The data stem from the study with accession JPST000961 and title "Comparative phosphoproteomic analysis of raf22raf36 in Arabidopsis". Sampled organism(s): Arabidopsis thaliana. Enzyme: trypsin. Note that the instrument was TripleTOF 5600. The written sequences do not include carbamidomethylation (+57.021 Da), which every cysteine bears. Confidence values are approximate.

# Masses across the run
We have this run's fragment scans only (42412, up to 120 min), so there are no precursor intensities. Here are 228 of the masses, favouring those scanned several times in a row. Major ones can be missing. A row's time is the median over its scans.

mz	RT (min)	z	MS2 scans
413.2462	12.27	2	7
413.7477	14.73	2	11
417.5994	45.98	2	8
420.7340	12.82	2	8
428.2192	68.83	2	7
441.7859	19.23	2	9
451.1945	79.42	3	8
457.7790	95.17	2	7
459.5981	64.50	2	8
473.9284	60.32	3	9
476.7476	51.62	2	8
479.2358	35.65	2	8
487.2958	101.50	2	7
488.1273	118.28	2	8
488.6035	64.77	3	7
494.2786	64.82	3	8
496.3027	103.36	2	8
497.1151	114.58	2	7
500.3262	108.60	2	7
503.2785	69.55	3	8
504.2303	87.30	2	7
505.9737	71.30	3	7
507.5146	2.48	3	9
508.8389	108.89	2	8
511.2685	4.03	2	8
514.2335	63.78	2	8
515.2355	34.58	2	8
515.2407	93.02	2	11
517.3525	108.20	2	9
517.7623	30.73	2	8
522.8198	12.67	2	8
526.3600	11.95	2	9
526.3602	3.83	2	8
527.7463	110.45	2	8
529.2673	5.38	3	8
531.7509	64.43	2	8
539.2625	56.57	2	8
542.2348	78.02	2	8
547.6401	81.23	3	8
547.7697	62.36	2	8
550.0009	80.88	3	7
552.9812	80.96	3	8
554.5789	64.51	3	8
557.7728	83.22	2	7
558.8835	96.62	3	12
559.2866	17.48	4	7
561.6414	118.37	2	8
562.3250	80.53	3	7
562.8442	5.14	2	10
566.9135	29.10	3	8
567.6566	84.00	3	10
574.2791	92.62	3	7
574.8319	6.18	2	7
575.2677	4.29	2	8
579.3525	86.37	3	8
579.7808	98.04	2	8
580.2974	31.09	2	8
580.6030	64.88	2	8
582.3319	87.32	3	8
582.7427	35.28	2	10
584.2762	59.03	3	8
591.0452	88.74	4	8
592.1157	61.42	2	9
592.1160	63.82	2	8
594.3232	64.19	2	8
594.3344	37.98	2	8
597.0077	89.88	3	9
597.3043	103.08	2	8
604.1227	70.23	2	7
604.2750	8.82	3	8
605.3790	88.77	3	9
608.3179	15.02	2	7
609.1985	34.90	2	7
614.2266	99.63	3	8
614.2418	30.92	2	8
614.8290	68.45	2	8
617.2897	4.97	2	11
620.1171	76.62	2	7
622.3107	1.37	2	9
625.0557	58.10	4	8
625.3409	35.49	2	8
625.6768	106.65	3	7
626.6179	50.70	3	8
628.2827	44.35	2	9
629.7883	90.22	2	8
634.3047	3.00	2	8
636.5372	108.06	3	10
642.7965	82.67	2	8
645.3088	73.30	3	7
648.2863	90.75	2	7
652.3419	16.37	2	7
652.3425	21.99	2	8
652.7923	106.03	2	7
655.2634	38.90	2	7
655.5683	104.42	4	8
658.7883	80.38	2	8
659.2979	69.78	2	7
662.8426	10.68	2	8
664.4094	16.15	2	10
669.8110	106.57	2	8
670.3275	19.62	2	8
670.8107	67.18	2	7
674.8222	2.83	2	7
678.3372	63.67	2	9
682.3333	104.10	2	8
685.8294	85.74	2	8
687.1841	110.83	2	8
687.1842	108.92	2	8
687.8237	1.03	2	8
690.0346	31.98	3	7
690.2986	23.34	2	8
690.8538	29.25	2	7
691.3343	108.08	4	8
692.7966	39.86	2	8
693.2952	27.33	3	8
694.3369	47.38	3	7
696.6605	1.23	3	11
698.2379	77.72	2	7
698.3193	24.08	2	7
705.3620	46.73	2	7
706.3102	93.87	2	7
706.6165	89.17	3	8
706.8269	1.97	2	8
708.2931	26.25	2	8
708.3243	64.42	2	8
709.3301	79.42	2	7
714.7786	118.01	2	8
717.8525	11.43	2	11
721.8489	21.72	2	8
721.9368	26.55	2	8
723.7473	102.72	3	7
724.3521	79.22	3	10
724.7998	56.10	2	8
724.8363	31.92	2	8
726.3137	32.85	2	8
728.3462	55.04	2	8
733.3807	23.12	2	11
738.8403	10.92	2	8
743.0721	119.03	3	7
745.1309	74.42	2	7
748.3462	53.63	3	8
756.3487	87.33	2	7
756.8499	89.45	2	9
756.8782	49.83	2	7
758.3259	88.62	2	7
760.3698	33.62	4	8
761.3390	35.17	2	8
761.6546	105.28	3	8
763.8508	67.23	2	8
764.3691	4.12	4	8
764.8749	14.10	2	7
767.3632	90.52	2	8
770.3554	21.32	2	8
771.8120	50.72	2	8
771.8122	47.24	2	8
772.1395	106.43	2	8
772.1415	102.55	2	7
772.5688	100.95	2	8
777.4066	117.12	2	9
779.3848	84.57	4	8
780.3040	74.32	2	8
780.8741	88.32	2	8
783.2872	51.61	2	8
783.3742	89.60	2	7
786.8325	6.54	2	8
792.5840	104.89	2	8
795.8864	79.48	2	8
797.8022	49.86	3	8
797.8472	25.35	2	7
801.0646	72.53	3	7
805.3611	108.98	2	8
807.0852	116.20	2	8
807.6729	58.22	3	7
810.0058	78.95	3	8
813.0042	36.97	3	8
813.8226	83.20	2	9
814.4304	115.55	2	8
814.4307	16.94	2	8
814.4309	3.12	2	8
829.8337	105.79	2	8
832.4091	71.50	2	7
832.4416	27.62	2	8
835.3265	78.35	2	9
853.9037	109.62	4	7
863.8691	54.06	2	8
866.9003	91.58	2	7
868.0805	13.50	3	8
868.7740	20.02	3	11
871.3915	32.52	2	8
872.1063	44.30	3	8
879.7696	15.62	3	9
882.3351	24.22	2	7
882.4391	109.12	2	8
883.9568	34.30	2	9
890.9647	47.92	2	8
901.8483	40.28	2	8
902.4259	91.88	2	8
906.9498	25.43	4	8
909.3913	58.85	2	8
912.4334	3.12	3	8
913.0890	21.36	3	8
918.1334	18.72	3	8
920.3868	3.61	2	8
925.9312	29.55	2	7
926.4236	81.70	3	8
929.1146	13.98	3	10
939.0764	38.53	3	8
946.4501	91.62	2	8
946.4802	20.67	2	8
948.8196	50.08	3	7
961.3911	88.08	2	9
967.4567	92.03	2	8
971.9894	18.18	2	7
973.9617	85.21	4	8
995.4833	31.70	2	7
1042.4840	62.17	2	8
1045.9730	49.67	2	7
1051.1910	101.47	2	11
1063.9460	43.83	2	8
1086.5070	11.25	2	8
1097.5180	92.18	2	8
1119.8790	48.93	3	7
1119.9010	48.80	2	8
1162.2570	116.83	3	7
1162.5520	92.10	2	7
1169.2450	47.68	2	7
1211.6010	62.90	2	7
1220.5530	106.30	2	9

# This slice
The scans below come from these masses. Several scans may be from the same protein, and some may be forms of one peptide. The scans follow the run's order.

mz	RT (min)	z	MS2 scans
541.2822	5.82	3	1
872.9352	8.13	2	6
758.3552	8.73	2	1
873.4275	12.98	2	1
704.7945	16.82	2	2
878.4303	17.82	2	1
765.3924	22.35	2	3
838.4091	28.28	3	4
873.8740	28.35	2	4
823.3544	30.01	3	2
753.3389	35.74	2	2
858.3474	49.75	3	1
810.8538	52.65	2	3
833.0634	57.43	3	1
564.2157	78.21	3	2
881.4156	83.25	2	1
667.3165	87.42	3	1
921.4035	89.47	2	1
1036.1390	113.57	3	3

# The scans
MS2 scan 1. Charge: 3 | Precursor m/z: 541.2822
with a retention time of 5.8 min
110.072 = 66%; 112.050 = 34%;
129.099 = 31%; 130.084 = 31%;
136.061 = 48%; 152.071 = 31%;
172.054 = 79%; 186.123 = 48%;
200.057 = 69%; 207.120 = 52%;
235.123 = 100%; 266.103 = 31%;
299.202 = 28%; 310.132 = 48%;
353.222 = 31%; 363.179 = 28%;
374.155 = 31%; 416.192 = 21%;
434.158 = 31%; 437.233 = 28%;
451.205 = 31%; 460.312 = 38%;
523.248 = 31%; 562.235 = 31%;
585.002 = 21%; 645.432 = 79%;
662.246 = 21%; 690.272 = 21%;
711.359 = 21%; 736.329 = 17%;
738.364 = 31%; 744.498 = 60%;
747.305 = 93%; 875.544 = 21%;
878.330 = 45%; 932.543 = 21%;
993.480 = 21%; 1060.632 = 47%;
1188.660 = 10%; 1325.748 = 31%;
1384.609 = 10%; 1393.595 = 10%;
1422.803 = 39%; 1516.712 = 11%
Ions assigned: 130.08: y_1-NH3; 738.36: y_13-NH3^2
Proposed sequence: EEIVYLQETLGEAK [60%]; alternatively SNTLNQNM[Oxidation]VLSTRK [10%]; alternatively something else [30%]
Protein: WEB family protein At5g16730, chloroplastic (At5g16730, Q9LFE4), if the peptide is right

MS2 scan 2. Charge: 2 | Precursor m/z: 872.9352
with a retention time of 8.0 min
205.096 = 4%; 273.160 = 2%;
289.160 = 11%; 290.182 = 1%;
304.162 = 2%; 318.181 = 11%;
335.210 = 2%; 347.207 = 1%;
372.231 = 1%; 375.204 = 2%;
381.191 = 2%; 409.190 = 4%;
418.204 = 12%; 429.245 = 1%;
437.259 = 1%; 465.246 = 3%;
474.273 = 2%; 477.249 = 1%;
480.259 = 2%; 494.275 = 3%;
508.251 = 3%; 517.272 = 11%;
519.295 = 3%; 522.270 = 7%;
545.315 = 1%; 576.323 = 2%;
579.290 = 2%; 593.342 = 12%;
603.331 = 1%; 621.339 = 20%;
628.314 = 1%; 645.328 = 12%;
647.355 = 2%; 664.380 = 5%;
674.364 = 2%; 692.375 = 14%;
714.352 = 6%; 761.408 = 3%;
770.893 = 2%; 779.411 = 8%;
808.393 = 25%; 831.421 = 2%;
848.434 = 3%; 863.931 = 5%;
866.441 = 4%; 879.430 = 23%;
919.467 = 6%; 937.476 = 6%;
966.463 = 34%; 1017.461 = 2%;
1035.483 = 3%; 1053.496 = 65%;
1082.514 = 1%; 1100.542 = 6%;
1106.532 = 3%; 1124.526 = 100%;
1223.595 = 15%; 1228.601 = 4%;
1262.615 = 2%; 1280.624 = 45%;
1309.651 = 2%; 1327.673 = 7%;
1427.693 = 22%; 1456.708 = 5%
Ions assigned: 289.16: y_3 +GGR; 418.20: y_4 +E; 517.27: y_5 +V; 645.33: y_6 +Q; 808.39: y_7 +Y; 879.43: y_8 +A; 966.46: y_9 +S; 1053.50: y_10 +S; 1124.53: y_11 +A; 1223.60: y_12 +V; 1280.62: y_13 +G; 1427.69: y_14 +F; 714.35: y_14^2; 770.89: y_15^2 +I; 205.10: b_2 +GF; 318.18: b_3 +I; 465.25: b_4 +F; 522.27: b_5 +G; 621.34: b_6 +V; 692.38: b_7 +A; 779.41: b_8 +S; 866.44: b_9 +S; 937.48: b_10 +A; 1100.54: b_11 +Y; 1228.60: b_12 +Q; 1327.67: b_13 +V; 1456.71: b_14 +E; 628.31: y_6-NH3; 1035.48: y_10-H2O; 1106.53: y_11-H2O; 1262.62: y_13-H2O; 603.33: b_6-H2O; 674.36: b_7-H2O; 761.41: b_8-H2O; 848.43: b_9-H2O; 919.47: b_10-H2O; 1082.51: b_11-H2O; 1309.65: b_13-H2O; 290.18: a_3; 437.26: a_4; 494.28: a_5; 593.34: a_6; 664.38: a_7; 863.93: precursor-H2O^2; 304.16: internal-FGV; 375.20: internal-FGVA
Proposed sequence: GFIFGVASSAYQVEGGR [99%]
Protein: Myrosinase 1 (TGG1, P37702)

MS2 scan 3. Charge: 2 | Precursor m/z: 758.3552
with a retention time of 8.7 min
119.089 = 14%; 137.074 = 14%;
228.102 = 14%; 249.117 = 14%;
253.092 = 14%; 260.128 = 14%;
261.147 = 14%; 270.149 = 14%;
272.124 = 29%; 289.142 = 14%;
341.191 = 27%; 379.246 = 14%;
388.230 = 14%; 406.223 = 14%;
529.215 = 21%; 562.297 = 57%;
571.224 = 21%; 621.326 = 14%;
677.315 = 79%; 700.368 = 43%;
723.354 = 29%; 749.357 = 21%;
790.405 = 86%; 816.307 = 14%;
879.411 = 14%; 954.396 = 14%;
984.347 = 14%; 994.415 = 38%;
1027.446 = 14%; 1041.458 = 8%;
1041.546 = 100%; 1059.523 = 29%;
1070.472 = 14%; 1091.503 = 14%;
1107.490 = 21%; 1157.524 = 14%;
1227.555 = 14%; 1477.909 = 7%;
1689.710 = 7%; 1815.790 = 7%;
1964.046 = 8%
Ions assigned: 388.23: y_3 +VNR; 562.30: y_5 +SS; 677.32: y_6 +D; 790.41: y_7 +L; 1070.47: y_9 +S[Phospho]L; 1157.52: y_10 +S; 954.40: b_9; 1041.46: b_10 +S; 1227.56: b_12 +SV; 1059.52: y_10-H3PO4; 228.10: b_3-H2O; 341.19: b_4-H2O; 749.36: precursor-H2O^2
Proposed sequence: ASSISS[Phospho]LLDSSVNR [70%]; alternatively ASSIS[Phospho]SLLDSSVNR [30%]
Protein: AT4g05150/C17L7_70 (At4g05150, Q940N7)

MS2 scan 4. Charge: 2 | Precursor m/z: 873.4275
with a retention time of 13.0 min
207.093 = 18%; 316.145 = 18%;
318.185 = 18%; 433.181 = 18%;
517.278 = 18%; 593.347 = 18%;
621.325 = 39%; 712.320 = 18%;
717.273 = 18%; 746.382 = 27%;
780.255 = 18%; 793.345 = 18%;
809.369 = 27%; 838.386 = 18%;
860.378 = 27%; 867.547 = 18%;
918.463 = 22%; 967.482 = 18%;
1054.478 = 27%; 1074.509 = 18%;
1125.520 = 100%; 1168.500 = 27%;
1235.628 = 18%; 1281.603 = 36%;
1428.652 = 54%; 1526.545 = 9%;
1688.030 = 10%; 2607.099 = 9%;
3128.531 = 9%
Against scan 2, the neutral mass is about 0.98 Da heavier. Recurring here: that scan's b_3, b_6 and y_5. Shifted by that mass: scan 2's y_7 to 809.37, y_10 to 1054.48, y_11 to 1125.52, y_13 to 1281.60, y_14 to 1428.65.
Ions assigned: 517.28: y_5; 809.37: y_7 +YQ[Deamidated]; 967.48: y_9 +SA; 1054.48: y_10 +S; 1125.52: y_11 +A; 1281.60: y_13 +GV; 1428.65: y_14 +F; 318.19: b_3 +GFI; 621.33: b_6 +FGV; 593.35: a_6
Proposed sequence: GFIFGVASSAYQ[Deamidated]VEGGR [85%]; alternatively something else [15%]
Protein: Myrosinase 1 (TGG1, P37702)

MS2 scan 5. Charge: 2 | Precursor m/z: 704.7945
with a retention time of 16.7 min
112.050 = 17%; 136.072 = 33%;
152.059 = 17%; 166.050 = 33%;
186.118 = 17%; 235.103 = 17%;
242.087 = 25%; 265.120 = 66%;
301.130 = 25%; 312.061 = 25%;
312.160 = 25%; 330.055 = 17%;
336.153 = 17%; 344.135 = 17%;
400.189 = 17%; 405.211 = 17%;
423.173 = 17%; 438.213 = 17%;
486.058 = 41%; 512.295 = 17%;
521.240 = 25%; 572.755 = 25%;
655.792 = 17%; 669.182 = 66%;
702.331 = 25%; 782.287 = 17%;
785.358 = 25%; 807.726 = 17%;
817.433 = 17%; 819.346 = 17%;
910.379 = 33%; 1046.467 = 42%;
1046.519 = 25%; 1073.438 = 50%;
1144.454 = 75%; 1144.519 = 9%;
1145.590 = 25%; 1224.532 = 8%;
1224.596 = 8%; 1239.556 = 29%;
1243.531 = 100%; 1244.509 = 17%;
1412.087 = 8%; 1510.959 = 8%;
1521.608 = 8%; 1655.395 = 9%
Ions assigned: 166.05: y_1 +M[Oxidation]; 265.12: y_2 +V; 336.15: y_3 +A; 186.12: b_2 +KG; 782.29: b_8; 910.38: b_9 +Q; 1073.44: b_10 +Y; 1144.45: b_11 +A; 572.76: b_11^2; 1243.53: b_12 +V; 312.16: b_4-H3PO4; 512.30: b_6-H3PO4; 1046.47: b_11-H3PO4; 1145.59: b_12-H3PO4; 655.79: precursor-H3PO4^2; 235.10: internal-YA; 136.07: Imm-Y
Proposed sequence: KGS[Phospho]GLSGDQYAVM[Oxidation] [55%]; alternatively KGSGLS[Phospho]GDQYAVM[Oxidation] [40%]
Protein: Uncharacterized protein (C24_LOCUS13025, A0A5S9XD64)

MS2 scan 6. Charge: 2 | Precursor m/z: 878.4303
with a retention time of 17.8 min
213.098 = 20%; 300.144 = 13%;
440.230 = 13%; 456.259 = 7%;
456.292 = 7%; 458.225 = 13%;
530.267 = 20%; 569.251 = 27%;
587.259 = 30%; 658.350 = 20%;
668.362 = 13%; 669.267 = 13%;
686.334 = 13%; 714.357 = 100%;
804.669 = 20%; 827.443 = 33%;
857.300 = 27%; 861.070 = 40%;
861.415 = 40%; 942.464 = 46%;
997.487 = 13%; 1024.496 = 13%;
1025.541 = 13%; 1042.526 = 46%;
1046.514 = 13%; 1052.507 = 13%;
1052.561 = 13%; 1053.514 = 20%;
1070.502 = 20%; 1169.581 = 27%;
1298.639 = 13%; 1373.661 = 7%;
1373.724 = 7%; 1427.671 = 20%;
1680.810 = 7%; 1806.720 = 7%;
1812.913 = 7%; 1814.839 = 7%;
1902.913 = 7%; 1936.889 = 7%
Ions assigned: 213.10: y_2 +GH; 530.27: y_5 +FGI; 714.36: y_7 +PS; 827.44: y_8 +L; 942.46: y_9 +D; 1070.50: y_10 +Q; 1169.58: y_11 +V; 1298.64: y_12 +E; 1427.67: y_13 +E; 458.23: b_4; 587.26: b_5 +E; 686.33: b_6 +V; 1042.53: b_9 +QDL; 1373.66: b_12 +PSF; 1052.51: y_10-H2O; 1053.51: y_10-NH3; 569.25: b_5-H2O; 1024.50: b_9-H2O
Proposed sequence: SLQEEVQDLPSFGIGH [99%]
Protein: AT5g47860/MCA23_20 (MCA23.20, Q9FIJ5)

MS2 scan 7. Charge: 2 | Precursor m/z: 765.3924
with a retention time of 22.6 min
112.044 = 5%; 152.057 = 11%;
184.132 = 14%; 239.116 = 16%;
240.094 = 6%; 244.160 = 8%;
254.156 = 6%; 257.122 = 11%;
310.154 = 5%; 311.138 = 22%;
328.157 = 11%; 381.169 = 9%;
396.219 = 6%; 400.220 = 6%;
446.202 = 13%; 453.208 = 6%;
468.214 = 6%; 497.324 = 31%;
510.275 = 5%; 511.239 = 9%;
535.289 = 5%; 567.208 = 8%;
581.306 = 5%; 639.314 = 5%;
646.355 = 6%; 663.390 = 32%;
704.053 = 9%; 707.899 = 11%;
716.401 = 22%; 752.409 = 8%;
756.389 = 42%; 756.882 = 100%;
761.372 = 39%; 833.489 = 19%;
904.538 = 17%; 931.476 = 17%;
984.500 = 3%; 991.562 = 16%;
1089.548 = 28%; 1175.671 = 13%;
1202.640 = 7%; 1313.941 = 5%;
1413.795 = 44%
Ions assigned: 244.16: y_2 +PK; 497.32: y_4 +PR; 761.37: y_6 +PS[Phospho]; 931.48: y_8 +GL; 1089.55: y_10 +SA; 1202.64: y_11 +I; 257.12: b_2 +QQ; 328.16: b_3 +A; 663.39: y_6-H3PO4; 833.49: y_8-H3PO4; 904.54: y_9-H3PO4; 984.50: y_9-H2O; 991.56: y_10-H3PO4; 1175.67: y_12-H3PO4; 239.12: b_2-H2O; 240.09: b_2-NH3; 310.15: b_3-H2O; 311.14: b_3-NH3; 510.28: b_5-H2O; 511.24: b_5-NH3; 581.31: b_6-H2O; 639.31: b_7-NH3; 752.41: b_8-NH3; 716.40: precursor-H3PO4^2; 756.39: precursor-H2O^2; 756.88: precursor-NH3^2; 400.22: internal-QAIS
Proposed sequence: QQAISAGLPS[Phospho]PRPK [99%]
Protein: DENN domain and WD repeat-containing protein SCD1 (SCD1, Q8RXA7)

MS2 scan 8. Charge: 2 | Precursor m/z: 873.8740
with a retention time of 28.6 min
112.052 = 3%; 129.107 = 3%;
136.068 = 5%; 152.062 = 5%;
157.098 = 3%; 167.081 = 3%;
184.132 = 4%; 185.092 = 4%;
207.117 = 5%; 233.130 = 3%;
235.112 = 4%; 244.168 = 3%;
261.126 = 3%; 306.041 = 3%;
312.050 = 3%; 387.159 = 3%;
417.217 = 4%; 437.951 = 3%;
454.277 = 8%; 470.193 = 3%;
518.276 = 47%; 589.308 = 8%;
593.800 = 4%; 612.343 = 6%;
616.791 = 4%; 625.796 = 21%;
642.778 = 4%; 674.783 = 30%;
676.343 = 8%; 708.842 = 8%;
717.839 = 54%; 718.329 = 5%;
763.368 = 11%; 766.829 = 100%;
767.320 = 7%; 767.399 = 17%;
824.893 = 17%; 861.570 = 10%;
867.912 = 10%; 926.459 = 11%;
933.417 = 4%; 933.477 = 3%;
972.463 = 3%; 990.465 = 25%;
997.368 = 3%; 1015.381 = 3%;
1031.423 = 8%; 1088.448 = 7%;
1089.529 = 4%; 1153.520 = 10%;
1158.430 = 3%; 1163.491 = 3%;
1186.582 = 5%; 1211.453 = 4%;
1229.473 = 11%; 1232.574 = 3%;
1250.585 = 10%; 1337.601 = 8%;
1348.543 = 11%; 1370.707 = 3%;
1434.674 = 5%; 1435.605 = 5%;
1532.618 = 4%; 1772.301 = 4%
Ions assigned: 518.28: y_4; 589.31: y_5 +A; 676.34: y_6 +S; 763.37: y_7 +S; 1031.42: y_9 +S[Phospho]T; 1088.45: y_10 +G; 1348.54: y_12 +PY; 674.78: y_12^2; 1435.61: y_13 +S; 1532.62: y_14 +P; 766.83: y_14^2; 1158.43: b_11; 1229.47: b_12 +A; 454.28: y_4-CH4SO; 612.34: y_6-CH4SO; 933.42: y_9-H3PO4; 990.47: y_10-H3PO4; 1153.52: y_11-H3PO4; 1250.59: y_12-H3PO4; 625.80: y_12-H3PO4^2; 642.78: y_12-CH4SO^2; 1337.60: y_13-H3PO4; 1434.67: y_14-H3PO4; 717.84: y_14-H3PO4^2; 1211.45: b_12-H2O; 824.89: precursor-H3PO4^2; 157.10: internal-PS-CO; 167.08: internal-PS-H2O; 185.09: internal-PS; 233.13: internal-PY-CO; 261.13: internal-PY; 718.33: y_14-H3PO4^2 iso1; 767.32: y_14^2 iso1
Proposed sequence: DVPSPYGS[Phospho]TSSAPVM[Oxidation]R [65%]; alternatively DVPSPYGST[Phospho]SSAPVM[Oxidation]R [30%]
Protein: AT4g05150/C17L7_70 (At4g05150, Q940N7)

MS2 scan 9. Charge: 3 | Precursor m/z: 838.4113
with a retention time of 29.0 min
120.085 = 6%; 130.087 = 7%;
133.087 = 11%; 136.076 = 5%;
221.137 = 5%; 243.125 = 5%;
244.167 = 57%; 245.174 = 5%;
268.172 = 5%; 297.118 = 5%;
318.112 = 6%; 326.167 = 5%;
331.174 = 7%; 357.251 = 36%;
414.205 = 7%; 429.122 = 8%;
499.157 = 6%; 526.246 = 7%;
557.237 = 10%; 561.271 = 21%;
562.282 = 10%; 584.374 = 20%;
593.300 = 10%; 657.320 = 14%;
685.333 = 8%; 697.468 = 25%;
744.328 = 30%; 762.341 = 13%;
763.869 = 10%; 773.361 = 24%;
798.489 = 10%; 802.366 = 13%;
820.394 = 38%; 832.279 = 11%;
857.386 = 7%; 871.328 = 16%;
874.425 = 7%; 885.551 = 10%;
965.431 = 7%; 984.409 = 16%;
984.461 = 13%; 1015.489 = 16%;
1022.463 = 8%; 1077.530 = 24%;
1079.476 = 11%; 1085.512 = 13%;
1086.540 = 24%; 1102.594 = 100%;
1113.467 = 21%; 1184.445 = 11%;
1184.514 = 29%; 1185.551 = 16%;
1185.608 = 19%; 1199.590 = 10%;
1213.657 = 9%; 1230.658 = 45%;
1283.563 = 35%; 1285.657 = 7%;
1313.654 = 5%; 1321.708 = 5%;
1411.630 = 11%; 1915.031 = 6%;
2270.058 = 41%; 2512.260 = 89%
Ions assigned: 244.17: y_2 +PK; 357.25: y_3 +L; 584.37: y_5 +NL; 697.47: y_6 +L; 798.49: y_7 +T; 885.55: y_8 +S; 1102.59: y_10 +GC; 1230.66: y_11 +Q; 871.33: b_7; 984.41: b_8 +I; 1113.47: b_9 +E; 557.24: b_9^2; 1184.51: b_10 +A; 1283.56: b_11 +V; 1411.63: b_12 +Q; 965.43: b_17^2; 1022.46: b_18^2 +N; 2270.06: b_20 +LL; 130.09: y_1-NH3; 1213.66: y_11-NH3; 414.21: b_4-H3PO4; 561.27: b_5-H3PO4; 773.36: b_7-H3PO4; 1015.49: b_9-H3PO4; 1086.54: b_10-H3PO4; 1185.61: b_11-H3PO4; 593.30: b_11-H3PO4^2; 1313.65: b_12-H3PO4; 657.32: b_12-H3PO4^2; 326.17: internal-PDI; 499.16: internal-SS[Phospho]FP; 526.25: internal-PDIEA; 245.17: y_2 iso1; 562.28: b_5-H3PO4 iso1
Proposed sequence: RTSS[Phospho]FPDIEAVQGCSTLNLLPK [50%]; alternatively RTS[Phospho]SFPDIEAVQGCSTLNLLPK [30%]; alternatively RT[Phospho]SSFPDIEAVQGCSTLNLLPK [15%]
Protein: F-box protein (DUF295) (ATFDB2, Q9SXC7)

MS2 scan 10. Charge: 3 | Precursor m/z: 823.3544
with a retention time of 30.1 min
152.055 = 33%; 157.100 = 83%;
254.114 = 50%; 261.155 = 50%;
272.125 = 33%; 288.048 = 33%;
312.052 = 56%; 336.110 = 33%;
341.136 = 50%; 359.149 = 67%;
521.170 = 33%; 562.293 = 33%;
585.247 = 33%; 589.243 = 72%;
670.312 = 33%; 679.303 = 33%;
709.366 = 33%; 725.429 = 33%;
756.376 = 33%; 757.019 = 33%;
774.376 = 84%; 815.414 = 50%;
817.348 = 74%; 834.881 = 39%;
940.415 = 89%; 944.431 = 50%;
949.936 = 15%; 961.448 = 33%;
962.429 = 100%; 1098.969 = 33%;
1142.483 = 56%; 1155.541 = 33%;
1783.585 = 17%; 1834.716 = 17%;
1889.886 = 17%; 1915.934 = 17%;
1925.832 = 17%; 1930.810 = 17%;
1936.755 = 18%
Ions assigned: 261.16: y_3 +GGK; 562.29: y_6 +SVD; 962.43: y_10; 940.42: y_18^2; 1098.97: y_21^2 +STE; 1142.48: y_22^2 +S; 272.13: b_3 +SPS; 359.15: b_4 +S; 589.24: b_6 +TE; 815.41: b_8 +LL; 944.43: b_9 +E; 670.31: b_13^2; 834.88: y_17-H3PO4^2; 254.11: b_3-H2O; 341.14: b_4-H2O; 157.10: a_2; 817.35: precursor-H2O^3
Proposed sequence: SPSSTELLESGNHS[Phospho]PTSDSVDGGK [65%]; alternatively SPSSTELLES[Phospho]GNHSPTSDSVDGGK [20%]; alternatively something else [15%]
Protein: apyrase (AT9943_LOCUS19465, A0A7G2FAL3)

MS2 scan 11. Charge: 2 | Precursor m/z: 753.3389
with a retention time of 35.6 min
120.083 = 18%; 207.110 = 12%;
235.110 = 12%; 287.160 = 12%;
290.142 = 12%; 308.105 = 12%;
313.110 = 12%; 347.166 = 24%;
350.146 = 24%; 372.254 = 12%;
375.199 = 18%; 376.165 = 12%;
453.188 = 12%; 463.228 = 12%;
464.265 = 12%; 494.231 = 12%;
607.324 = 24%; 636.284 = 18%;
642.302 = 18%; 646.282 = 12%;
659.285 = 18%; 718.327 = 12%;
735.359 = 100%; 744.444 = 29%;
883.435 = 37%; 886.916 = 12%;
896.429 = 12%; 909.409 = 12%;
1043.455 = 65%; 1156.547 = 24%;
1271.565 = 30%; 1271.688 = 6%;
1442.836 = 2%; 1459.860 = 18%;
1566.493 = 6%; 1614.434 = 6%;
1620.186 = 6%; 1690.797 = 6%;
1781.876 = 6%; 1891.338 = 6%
Ions assigned: 290.14: y_2 +DR; 347.17: y_3 +G; 494.23: y_4 +F; 607.32: y_5 +L; 883.44: y_7 +FE; 1043.46: y_8 +C; 1156.55: y_9 +L; 1271.57: y_10 +D; 636.28: y_10^2; 235.11: b_2 +YA; 350.15: b_3 +D; 463.23: b_4 +L; 718.33: y_6-H2O; 207.11: a_2; 308.11: internal-CF; 120.08: Imm-F
Proposed sequence: YADLCFELFGDR [99%]
Protein: Myrosinase 1 (TGG1, P37702)

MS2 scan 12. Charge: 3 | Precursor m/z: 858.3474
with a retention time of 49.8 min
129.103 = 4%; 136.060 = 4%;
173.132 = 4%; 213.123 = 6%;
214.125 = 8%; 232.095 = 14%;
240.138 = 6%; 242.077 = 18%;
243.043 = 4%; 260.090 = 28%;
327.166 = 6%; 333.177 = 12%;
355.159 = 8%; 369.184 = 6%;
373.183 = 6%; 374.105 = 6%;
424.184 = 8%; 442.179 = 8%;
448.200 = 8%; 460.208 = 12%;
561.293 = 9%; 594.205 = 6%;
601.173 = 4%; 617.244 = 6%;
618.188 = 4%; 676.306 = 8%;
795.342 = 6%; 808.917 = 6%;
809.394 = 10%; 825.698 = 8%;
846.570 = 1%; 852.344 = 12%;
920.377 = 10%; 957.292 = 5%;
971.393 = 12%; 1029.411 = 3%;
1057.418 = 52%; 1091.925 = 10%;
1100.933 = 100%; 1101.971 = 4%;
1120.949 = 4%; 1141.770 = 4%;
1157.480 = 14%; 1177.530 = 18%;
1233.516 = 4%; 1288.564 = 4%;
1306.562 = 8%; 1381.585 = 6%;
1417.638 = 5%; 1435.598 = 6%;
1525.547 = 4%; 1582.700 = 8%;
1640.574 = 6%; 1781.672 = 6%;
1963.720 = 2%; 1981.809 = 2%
Ions assigned: 333.18: y_3 +GEK; 448.20: y_4 +D; 561.29: y_5 +L; 676.31: y_6 +D; 920.38: y_8 +ED; 1177.53: y_10 +EK; 1306.56: y_11 +E; 1435.60: y_12 +E; 1582.70: y_13 +F; 971.39: y_16^2 +DDE; 1057.42: y_18^2 +GD; 1100.93: y_19^2 +S; 1157.48: y_20^2 +L; 260.09: b_3 +DGS; 373.18: b_4 +L; 460.21: b_5 +S; 1525.55: b_14; 1120.95: b_20^2; 129.10: y_1-H2O; 1288.56: y_11-H2O; 1417.64: y_12-H2O; 1091.93: y_19-H2O^2; 242.08: b_3-H2O; 355.16: b_4-H2O; 232.10: a_3; 852.34: precursor-H2O^3
Proposed sequence: DGSLSGDDDEFEEEKEDDLDGEK [99%]
Protein: NAD(P)-binding domain-containing protein (C24_LOCUS6187, A0A5S9WTS3)

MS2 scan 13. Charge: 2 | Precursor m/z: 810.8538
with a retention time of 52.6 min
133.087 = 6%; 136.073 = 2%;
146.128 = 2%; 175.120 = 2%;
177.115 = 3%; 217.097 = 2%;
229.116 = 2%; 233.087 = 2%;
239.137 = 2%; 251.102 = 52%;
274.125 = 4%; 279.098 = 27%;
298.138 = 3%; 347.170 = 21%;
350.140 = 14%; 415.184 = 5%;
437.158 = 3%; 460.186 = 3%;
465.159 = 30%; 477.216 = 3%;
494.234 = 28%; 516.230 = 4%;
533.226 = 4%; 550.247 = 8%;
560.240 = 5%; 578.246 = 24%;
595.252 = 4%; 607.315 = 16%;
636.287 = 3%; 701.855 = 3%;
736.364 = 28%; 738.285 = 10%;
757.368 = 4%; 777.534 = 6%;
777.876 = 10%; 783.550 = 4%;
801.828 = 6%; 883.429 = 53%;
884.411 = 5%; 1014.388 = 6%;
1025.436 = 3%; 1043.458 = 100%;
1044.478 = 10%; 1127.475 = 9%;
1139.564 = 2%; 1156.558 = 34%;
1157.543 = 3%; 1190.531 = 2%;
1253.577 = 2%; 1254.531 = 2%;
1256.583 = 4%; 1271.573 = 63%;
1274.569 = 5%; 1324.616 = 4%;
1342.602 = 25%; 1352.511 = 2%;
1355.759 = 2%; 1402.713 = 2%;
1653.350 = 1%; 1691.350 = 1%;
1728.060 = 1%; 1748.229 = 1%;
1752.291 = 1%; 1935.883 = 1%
Compared with scan 11, this peptide measures about 115.03 Da heavier. Shared peaks include scan 11's y_3, y_4, y_5, y_7, y_8, y_9, y_10 and y_10^2. Moved by the same mass: that scan's b_2 to 350.14 (b_3 here), b_4 to 578.25 (b_5 here).
Ions assigned: 175.12: y_1 +R; 347.17: y_3 +GD; 494.23: y_4 +F; 607.32: y_5 +L; 736.36: y_6 +E; 883.43: y_7 +F; 1043.46: y_8 +C; 1156.56: y_9 +L; 1271.57: y_10 +D; 636.29: y_10^2; 1342.60: y_11 +A; 279.10: b_2 +DY; 350.14: b_3 +A; 465.16: b_4 +D; 578.25: b_5 +L; 738.29: b_6 +C; 1014.39: b_8 +FE; 1127.48: b_9 +L; 1274.57: b_10 +F; 477.22: y_4-NH3; 1025.44: y_8-H2O; 1253.58: y_10-H2O; 1254.53: y_10-NH3; 1324.62: y_11-H2O; 560.24: b_5-H2O; 251.10: a_2; 550.25: a_5; 801.83: precursor-H2O^2; 229.12: internal-DL; 274.13: internal-LC; 460.19: internal-ADLC; 136.07: Imm-Y; 1044.48: y_8 iso1; 1157.54: y_9 iso1
Proposed sequence: DYADLCFELFGDR [99%]
Protein: Myrosinase 1 (TGG1, P37702)

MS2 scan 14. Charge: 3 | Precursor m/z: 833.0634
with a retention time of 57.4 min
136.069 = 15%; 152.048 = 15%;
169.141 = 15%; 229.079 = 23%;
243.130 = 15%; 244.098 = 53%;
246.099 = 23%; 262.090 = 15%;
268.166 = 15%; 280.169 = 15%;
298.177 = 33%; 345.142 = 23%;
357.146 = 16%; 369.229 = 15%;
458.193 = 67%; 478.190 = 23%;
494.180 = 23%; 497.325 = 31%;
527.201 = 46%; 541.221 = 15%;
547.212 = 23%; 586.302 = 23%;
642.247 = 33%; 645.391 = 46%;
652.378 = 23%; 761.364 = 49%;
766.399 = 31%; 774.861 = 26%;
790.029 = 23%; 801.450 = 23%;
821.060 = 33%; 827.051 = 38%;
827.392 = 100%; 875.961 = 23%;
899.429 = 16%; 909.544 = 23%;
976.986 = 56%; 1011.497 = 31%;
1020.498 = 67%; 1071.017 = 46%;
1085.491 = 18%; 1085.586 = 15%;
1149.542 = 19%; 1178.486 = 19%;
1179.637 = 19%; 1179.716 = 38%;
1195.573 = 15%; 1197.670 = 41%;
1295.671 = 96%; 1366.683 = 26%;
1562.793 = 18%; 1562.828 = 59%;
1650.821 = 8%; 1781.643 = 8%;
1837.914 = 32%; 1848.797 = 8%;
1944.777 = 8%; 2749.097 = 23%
Ions assigned: 645.39: y_6; 899.43: y_8 +SS[Phospho]; 1085.49: y_10 +SV; 1295.67: y_12 +PL; 1366.68: y_13 +A; 1562.83: y_15 +PV; 875.96: y_17^2 +TS; 1837.91: y_18 +S; 976.99: y_19^2 +D; 1020.50: y_20^2 +S; 1071.02: y_21^2 +T; 229.08: b_2 +[Acetyl]-AD; 357.15: b_3 +Q; 458.19: b_4 +T; 801.45: y_8-H3PO4; 1197.67: y_12-H3PO4; 1011.50: y_20-H2O^2; 527.20: b_5-H2O; 642.25: b_6-H2O; 827.05: precursor-H2O^3; 827.39: precursor-NH3^3; 244.10: internal-DQ; 268.17: internal-PVA; 280.17: internal-PLS-H2O; 298.18: internal-PLS; 345.14: internal-DQT
Proposed sequence: [Acetyl]-ADQTSDSTSPVAPLSVSS[Phospho]PTATKK [75%]; alternatively [Acetyl]-ADQTSDSTSPVAPLSVS[Phospho]SPTATKK [25%]
Protein: Uveal autoantigen with coiled-coil/ankyrin (DL3935W, A0A1P8B3W0)

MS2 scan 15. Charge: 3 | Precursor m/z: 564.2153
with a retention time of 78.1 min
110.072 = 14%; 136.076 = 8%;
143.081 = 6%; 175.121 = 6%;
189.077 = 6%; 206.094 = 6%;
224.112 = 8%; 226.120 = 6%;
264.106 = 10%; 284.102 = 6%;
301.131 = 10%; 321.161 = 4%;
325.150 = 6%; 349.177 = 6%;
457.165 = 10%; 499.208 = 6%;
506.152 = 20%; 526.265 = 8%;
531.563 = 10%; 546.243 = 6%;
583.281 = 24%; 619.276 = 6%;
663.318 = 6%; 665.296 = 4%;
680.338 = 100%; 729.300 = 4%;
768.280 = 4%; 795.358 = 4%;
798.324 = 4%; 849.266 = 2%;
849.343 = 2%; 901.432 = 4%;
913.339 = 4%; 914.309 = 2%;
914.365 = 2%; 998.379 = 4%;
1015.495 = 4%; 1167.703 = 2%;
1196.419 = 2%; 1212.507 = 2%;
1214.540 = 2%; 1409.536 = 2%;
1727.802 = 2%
Ions assigned: 175.12: y_1 +R; 526.27: y_4 +STY; 583.28: y_5 +G; 680.34: y_6 +P; 795.36: y_7 +D; 1196.42: y_10 +SM[Oxidation]S[Phospho]; 301.13: b_2 +YH; 729.30: b_6; 506.15: b_8^2 +S[Phospho]D; 321.16: y_2-NH3; 663.32: y_6-NH3; 798.32: b_7-H3PO4; 913.34: b_8-H3PO4; 457.17: b_8-H3PO4^2; 531.56: precursor-H3PO4^3; 110.07: Imm-H; 136.08: Imm-Y
Proposed sequence: YHGHSM[Oxidation]S[Phospho]DPGSTYR [50%]; alternatively YHGHS[Phospho]M[Oxidation]SDPGSTYR [50%]
Protein: Pyruvate dehydrogenase E1 component subunit alpha-2, mitochondrial (IAR4, Q8H1Y0) (or a close relative)

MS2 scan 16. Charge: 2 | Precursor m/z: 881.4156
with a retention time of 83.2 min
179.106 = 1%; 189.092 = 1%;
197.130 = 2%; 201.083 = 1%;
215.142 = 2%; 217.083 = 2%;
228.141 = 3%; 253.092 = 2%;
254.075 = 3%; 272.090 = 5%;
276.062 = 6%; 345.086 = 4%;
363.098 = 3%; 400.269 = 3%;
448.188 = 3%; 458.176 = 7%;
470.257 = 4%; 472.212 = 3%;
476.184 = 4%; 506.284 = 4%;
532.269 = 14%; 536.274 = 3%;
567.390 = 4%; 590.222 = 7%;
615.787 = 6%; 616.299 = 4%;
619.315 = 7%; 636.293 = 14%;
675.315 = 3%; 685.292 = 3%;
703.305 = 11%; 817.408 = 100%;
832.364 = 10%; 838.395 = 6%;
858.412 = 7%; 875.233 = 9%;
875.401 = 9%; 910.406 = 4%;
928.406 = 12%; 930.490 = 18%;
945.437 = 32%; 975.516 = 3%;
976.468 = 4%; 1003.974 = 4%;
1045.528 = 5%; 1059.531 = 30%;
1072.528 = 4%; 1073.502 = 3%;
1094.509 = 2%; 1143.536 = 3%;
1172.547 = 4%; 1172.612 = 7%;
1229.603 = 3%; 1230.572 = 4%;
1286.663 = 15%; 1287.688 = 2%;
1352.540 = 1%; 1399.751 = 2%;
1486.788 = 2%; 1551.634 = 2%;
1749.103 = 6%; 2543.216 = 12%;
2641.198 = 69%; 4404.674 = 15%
Ions assigned: 532.27: y_5; 619.32: y_6 +S; 817.41: y_8 +PT; 930.49: y_9 +I; 1059.53: y_10 +E; 1172.61: y_11 +I; 1286.66: y_12 +N; 1399.75: y_13 +L; 1486.79: y_14 +S; 276.06: b_2 +DC; 363.10: b_3 +S; 476.18: b_4 +L; 590.22: b_5 +N; 703.31: b_6 +I; 832.36: b_7 +E; 945.44: b_8 +I; 1143.54: b_10 +PT; 1230.57: b_11 +S; 345.09: b_3-H2O; 458.18: b_4-H2O; 685.29: b_6-H2O; 928.41: b_8-NH3; 448.19: a_4; 675.32: a_6; 470.26: internal-LNIE
Proposed sequence: DCSLNIEIPTSPSSNK [99%]
Protein: Survival protein SurE-like phosphatase/nucleotidase domain-containing protein (At1g72880, A0A178WAH4)

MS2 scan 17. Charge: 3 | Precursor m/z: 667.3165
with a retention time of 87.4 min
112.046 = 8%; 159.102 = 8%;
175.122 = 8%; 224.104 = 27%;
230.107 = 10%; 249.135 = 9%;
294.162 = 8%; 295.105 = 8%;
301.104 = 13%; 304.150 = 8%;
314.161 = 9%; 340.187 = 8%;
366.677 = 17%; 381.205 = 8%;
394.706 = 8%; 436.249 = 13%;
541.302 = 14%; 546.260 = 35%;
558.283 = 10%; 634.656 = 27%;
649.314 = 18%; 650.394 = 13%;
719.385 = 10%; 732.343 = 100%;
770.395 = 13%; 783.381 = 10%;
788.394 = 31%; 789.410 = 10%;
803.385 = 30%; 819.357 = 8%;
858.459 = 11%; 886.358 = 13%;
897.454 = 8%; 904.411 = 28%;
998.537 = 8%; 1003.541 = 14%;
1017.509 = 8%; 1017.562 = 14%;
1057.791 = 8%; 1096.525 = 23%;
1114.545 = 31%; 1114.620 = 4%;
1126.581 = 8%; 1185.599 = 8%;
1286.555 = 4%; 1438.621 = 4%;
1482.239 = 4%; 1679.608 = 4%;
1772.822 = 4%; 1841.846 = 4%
Ions assigned: 175.12: y_1 +R; 304.15: y_2 +E; 546.26: y_4 +NQ; 732.34: y_5 +W; 366.68: y_5^2; 803.39: y_6 +A; 904.41: y_7 +T; 1017.51: y_8 +L; 1114.55: y_9 +P; 1185.60: y_10 +A; 783.38: y_14^2; 886.36: b_9; 1096.53: b_11 +PL; 224.10: b_3-H3PO4; 436.25: b_5-H3PO4; 788.39: b_9-H3PO4; 394.71: b_9-H3PO4^2; 998.54: b_11-H3PO4; 634.66: precursor-H3PO4^3; 789.41: b_9-H3PO4 iso1
Proposed sequence: S[Phospho]PGLVGHSAPLTAWNQER [99%]
Protein: Hydroxyproline-rich glycoprotein family protein (At3g26910, Q9LW19)

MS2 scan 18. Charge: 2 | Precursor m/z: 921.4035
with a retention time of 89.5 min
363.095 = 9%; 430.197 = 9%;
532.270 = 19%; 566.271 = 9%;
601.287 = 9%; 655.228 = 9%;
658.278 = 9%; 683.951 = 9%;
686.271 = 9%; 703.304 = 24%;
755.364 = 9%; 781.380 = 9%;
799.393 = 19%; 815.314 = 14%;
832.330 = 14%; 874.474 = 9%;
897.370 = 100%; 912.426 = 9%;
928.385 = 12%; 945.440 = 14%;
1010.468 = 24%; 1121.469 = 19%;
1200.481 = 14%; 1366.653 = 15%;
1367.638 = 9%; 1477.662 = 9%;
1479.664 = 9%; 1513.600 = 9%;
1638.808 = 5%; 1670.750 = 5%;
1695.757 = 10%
Compared with scan 16, this peptide measures about 79.98 Da heavier. Recurring here: that scan's b_3, b_6, b_8 and y_5. Shifted by that mass: that scan's y_8 to 897.37, y_9 to 1010.47, y_12 to 1366.65.
Ions assigned: 532.27: y_5; 897.37: y_8 +PTS[Phospho]; 1010.47: y_9 +I; 1366.65: y_12 +NIE; 1479.66: y_13 +L; 363.10: b_3 +DCS; 703.30: b_6 +LNI; 832.33: b_7 +E; 945.44: b_8 +I; 1695.76: b_15; 601.29: y_6-H3PO4; 799.39: y_8-H3PO4; 1121.47: y_10-H2O; 686.27: b_6-NH3; 815.31: b_7-NH3; 928.39: b_8-NH3; 912.43: precursor-H2O^2; 1367.64: y_12 iso1
Proposed sequence: DCSLNIEIPTS[Phospho]PSSNK [95%]
Protein: Survival protein SurE-like phosphatase/nucleotidase domain-containing protein (At1g72880, A0A178WAH4)

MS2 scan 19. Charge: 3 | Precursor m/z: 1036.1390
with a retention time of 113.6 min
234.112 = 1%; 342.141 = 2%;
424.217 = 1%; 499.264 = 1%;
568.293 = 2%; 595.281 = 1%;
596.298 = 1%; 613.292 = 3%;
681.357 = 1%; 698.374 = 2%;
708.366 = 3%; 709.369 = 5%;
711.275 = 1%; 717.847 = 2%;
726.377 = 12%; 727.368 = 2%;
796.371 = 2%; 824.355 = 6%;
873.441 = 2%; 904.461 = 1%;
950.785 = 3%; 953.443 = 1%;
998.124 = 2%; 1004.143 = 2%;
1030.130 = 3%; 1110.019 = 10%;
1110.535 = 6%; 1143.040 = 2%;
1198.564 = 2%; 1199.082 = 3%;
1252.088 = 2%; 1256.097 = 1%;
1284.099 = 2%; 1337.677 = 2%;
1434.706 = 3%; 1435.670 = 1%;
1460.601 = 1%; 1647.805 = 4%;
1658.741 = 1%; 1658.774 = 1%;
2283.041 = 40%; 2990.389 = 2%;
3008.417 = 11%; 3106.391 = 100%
Ions assigned: 873.44: y_9; 1434.71: y_14; 717.85: y_14^2; 1647.81: y_16 +GR; 2283.04: y_21; 1198.56: y_22^2 +I; 1284.10: y_24^2 +GN; 711.28: b_7; 824.36: b_8 +I; 1252.09: y_24-CH4SO^2; 613.29: b_7-H3PO4; 726.38: b_8-H3PO4; 953.44: b_18-H3PO4^2; 796.37: a_8; 1030.13: precursor-H2O^3; 3106.39: precursor; 727.37: b_8-H3PO4 iso1; 1199.08: y_22^2 iso1
Proposed sequence: AS[Phospho]LSTGNIPEM[Oxidation]FDGRPSFTEGSGLEASPR [35%]; alternatively ASLS[Phospho]TGNIPEM[Oxidation]FDGRPSFTEGSGLEASPR [35%]; alternatively ASLST[Phospho]GNIPEM[Oxidation]FDGRPSFTEGSGLEASPR [15%]
Protein: Trafficking protein particle complex II-specific subunit 130 homolog (TRS130, F4K0C4)

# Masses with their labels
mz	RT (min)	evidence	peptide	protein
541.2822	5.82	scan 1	EEIVYLQETLGEAK (uncertain)	At5g16730, if the peptide is right
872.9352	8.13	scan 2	GFIFGVASSAYQVEGGR	TGG1
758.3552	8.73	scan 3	ASSISS[Phospho]LLDSSVNR (site uncertain)	AT4g05150/C17L7_70 (Q940N7)
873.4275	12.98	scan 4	GFIFGVASSAYQ[Deamidated]VEGGR	TGG1
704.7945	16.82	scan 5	KGS[Phospho]GLSGDQYAVM[Oxidation] (site uncertain)	Uncharacterized protein (A0A5S9XD64)
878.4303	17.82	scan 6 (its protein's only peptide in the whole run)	SLQEEVQDLPSFGIGH	MCA23.20 (rests on one peptide)
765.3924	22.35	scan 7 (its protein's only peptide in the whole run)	QQAISAGLPS[Phospho]PRPK	SCD1 (rests on one peptide)
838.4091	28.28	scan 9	RTSS[Phospho]FPDIEAVQGCSTLNLLPK (site uncertain)	ATFDB2
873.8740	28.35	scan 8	DVPSPYGS[Phospho]TSSAPVM[Oxidation]R (site uncertain)	AT4g05150/C17L7_70 (Q940N7)
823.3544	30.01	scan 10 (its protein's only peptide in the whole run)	SPSSTELLESGNHS[Phospho]PTSDSVDGGK (site uncertain)	apyrase (A0A7G2FAL3) (rests on one peptide)
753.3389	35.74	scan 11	YADLCFELFGDR	TGG1
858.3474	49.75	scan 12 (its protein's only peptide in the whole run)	DGSLSGDDDEFEEEKEDDLDGEK	NAD(P)-binding domain-containing protein (A0A5S9WTS3) (rests on one peptide)
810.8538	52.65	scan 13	DYADLCFELFGDR	TGG1
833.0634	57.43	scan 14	[Acetyl]-ADQTSDSTSPVAPLSVSS[Phospho]PTATKK (site uncertain)	Uveal autoantigen with coiled-coil/ankyrin (A0A1P8B3W0)
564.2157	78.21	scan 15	YHGHSM[Oxidation]S[Phospho]DPGSTYR (site uncertain)	IAR4 (or a close relative)
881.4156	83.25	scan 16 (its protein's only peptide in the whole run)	DCSLNIEIPTSPSSNK	Survival protein SurE-like phosphatase/nucleotidase domain-containing protein (A0A178WAH4) (rests on one peptide)
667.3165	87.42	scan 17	S[Phospho]PGLVGHSAPLTAWNQER	Hydroxyproline-rich glycoprotein family protein (Q9LW19)
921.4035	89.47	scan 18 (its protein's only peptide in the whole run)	DCSLNIEIPTS[Phospho]PSSNK	Survival protein SurE-like phosphatase/nucleotidase domain-containing protein (A0A178WAH4) (rests on one peptide)
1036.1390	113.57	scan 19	AS[Phospho]LSTGNIPEM[Oxidation]FDGRPSFTEGSGLEASPR (site uncertain)	TRS130

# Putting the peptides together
- Scans 2, 4, 11 and 13: 3 peptides of Myrosinase 1 (TGG1, P37702). These scans cover residues 46-62 and 184-196 of its 541 residues.
- Scans 3 and 8: 2 peptides of AT4g05150/C17L7_70 (At4g05150, Q940N7). These scans cover residues 175-188 and 274-289 of its 477 residues.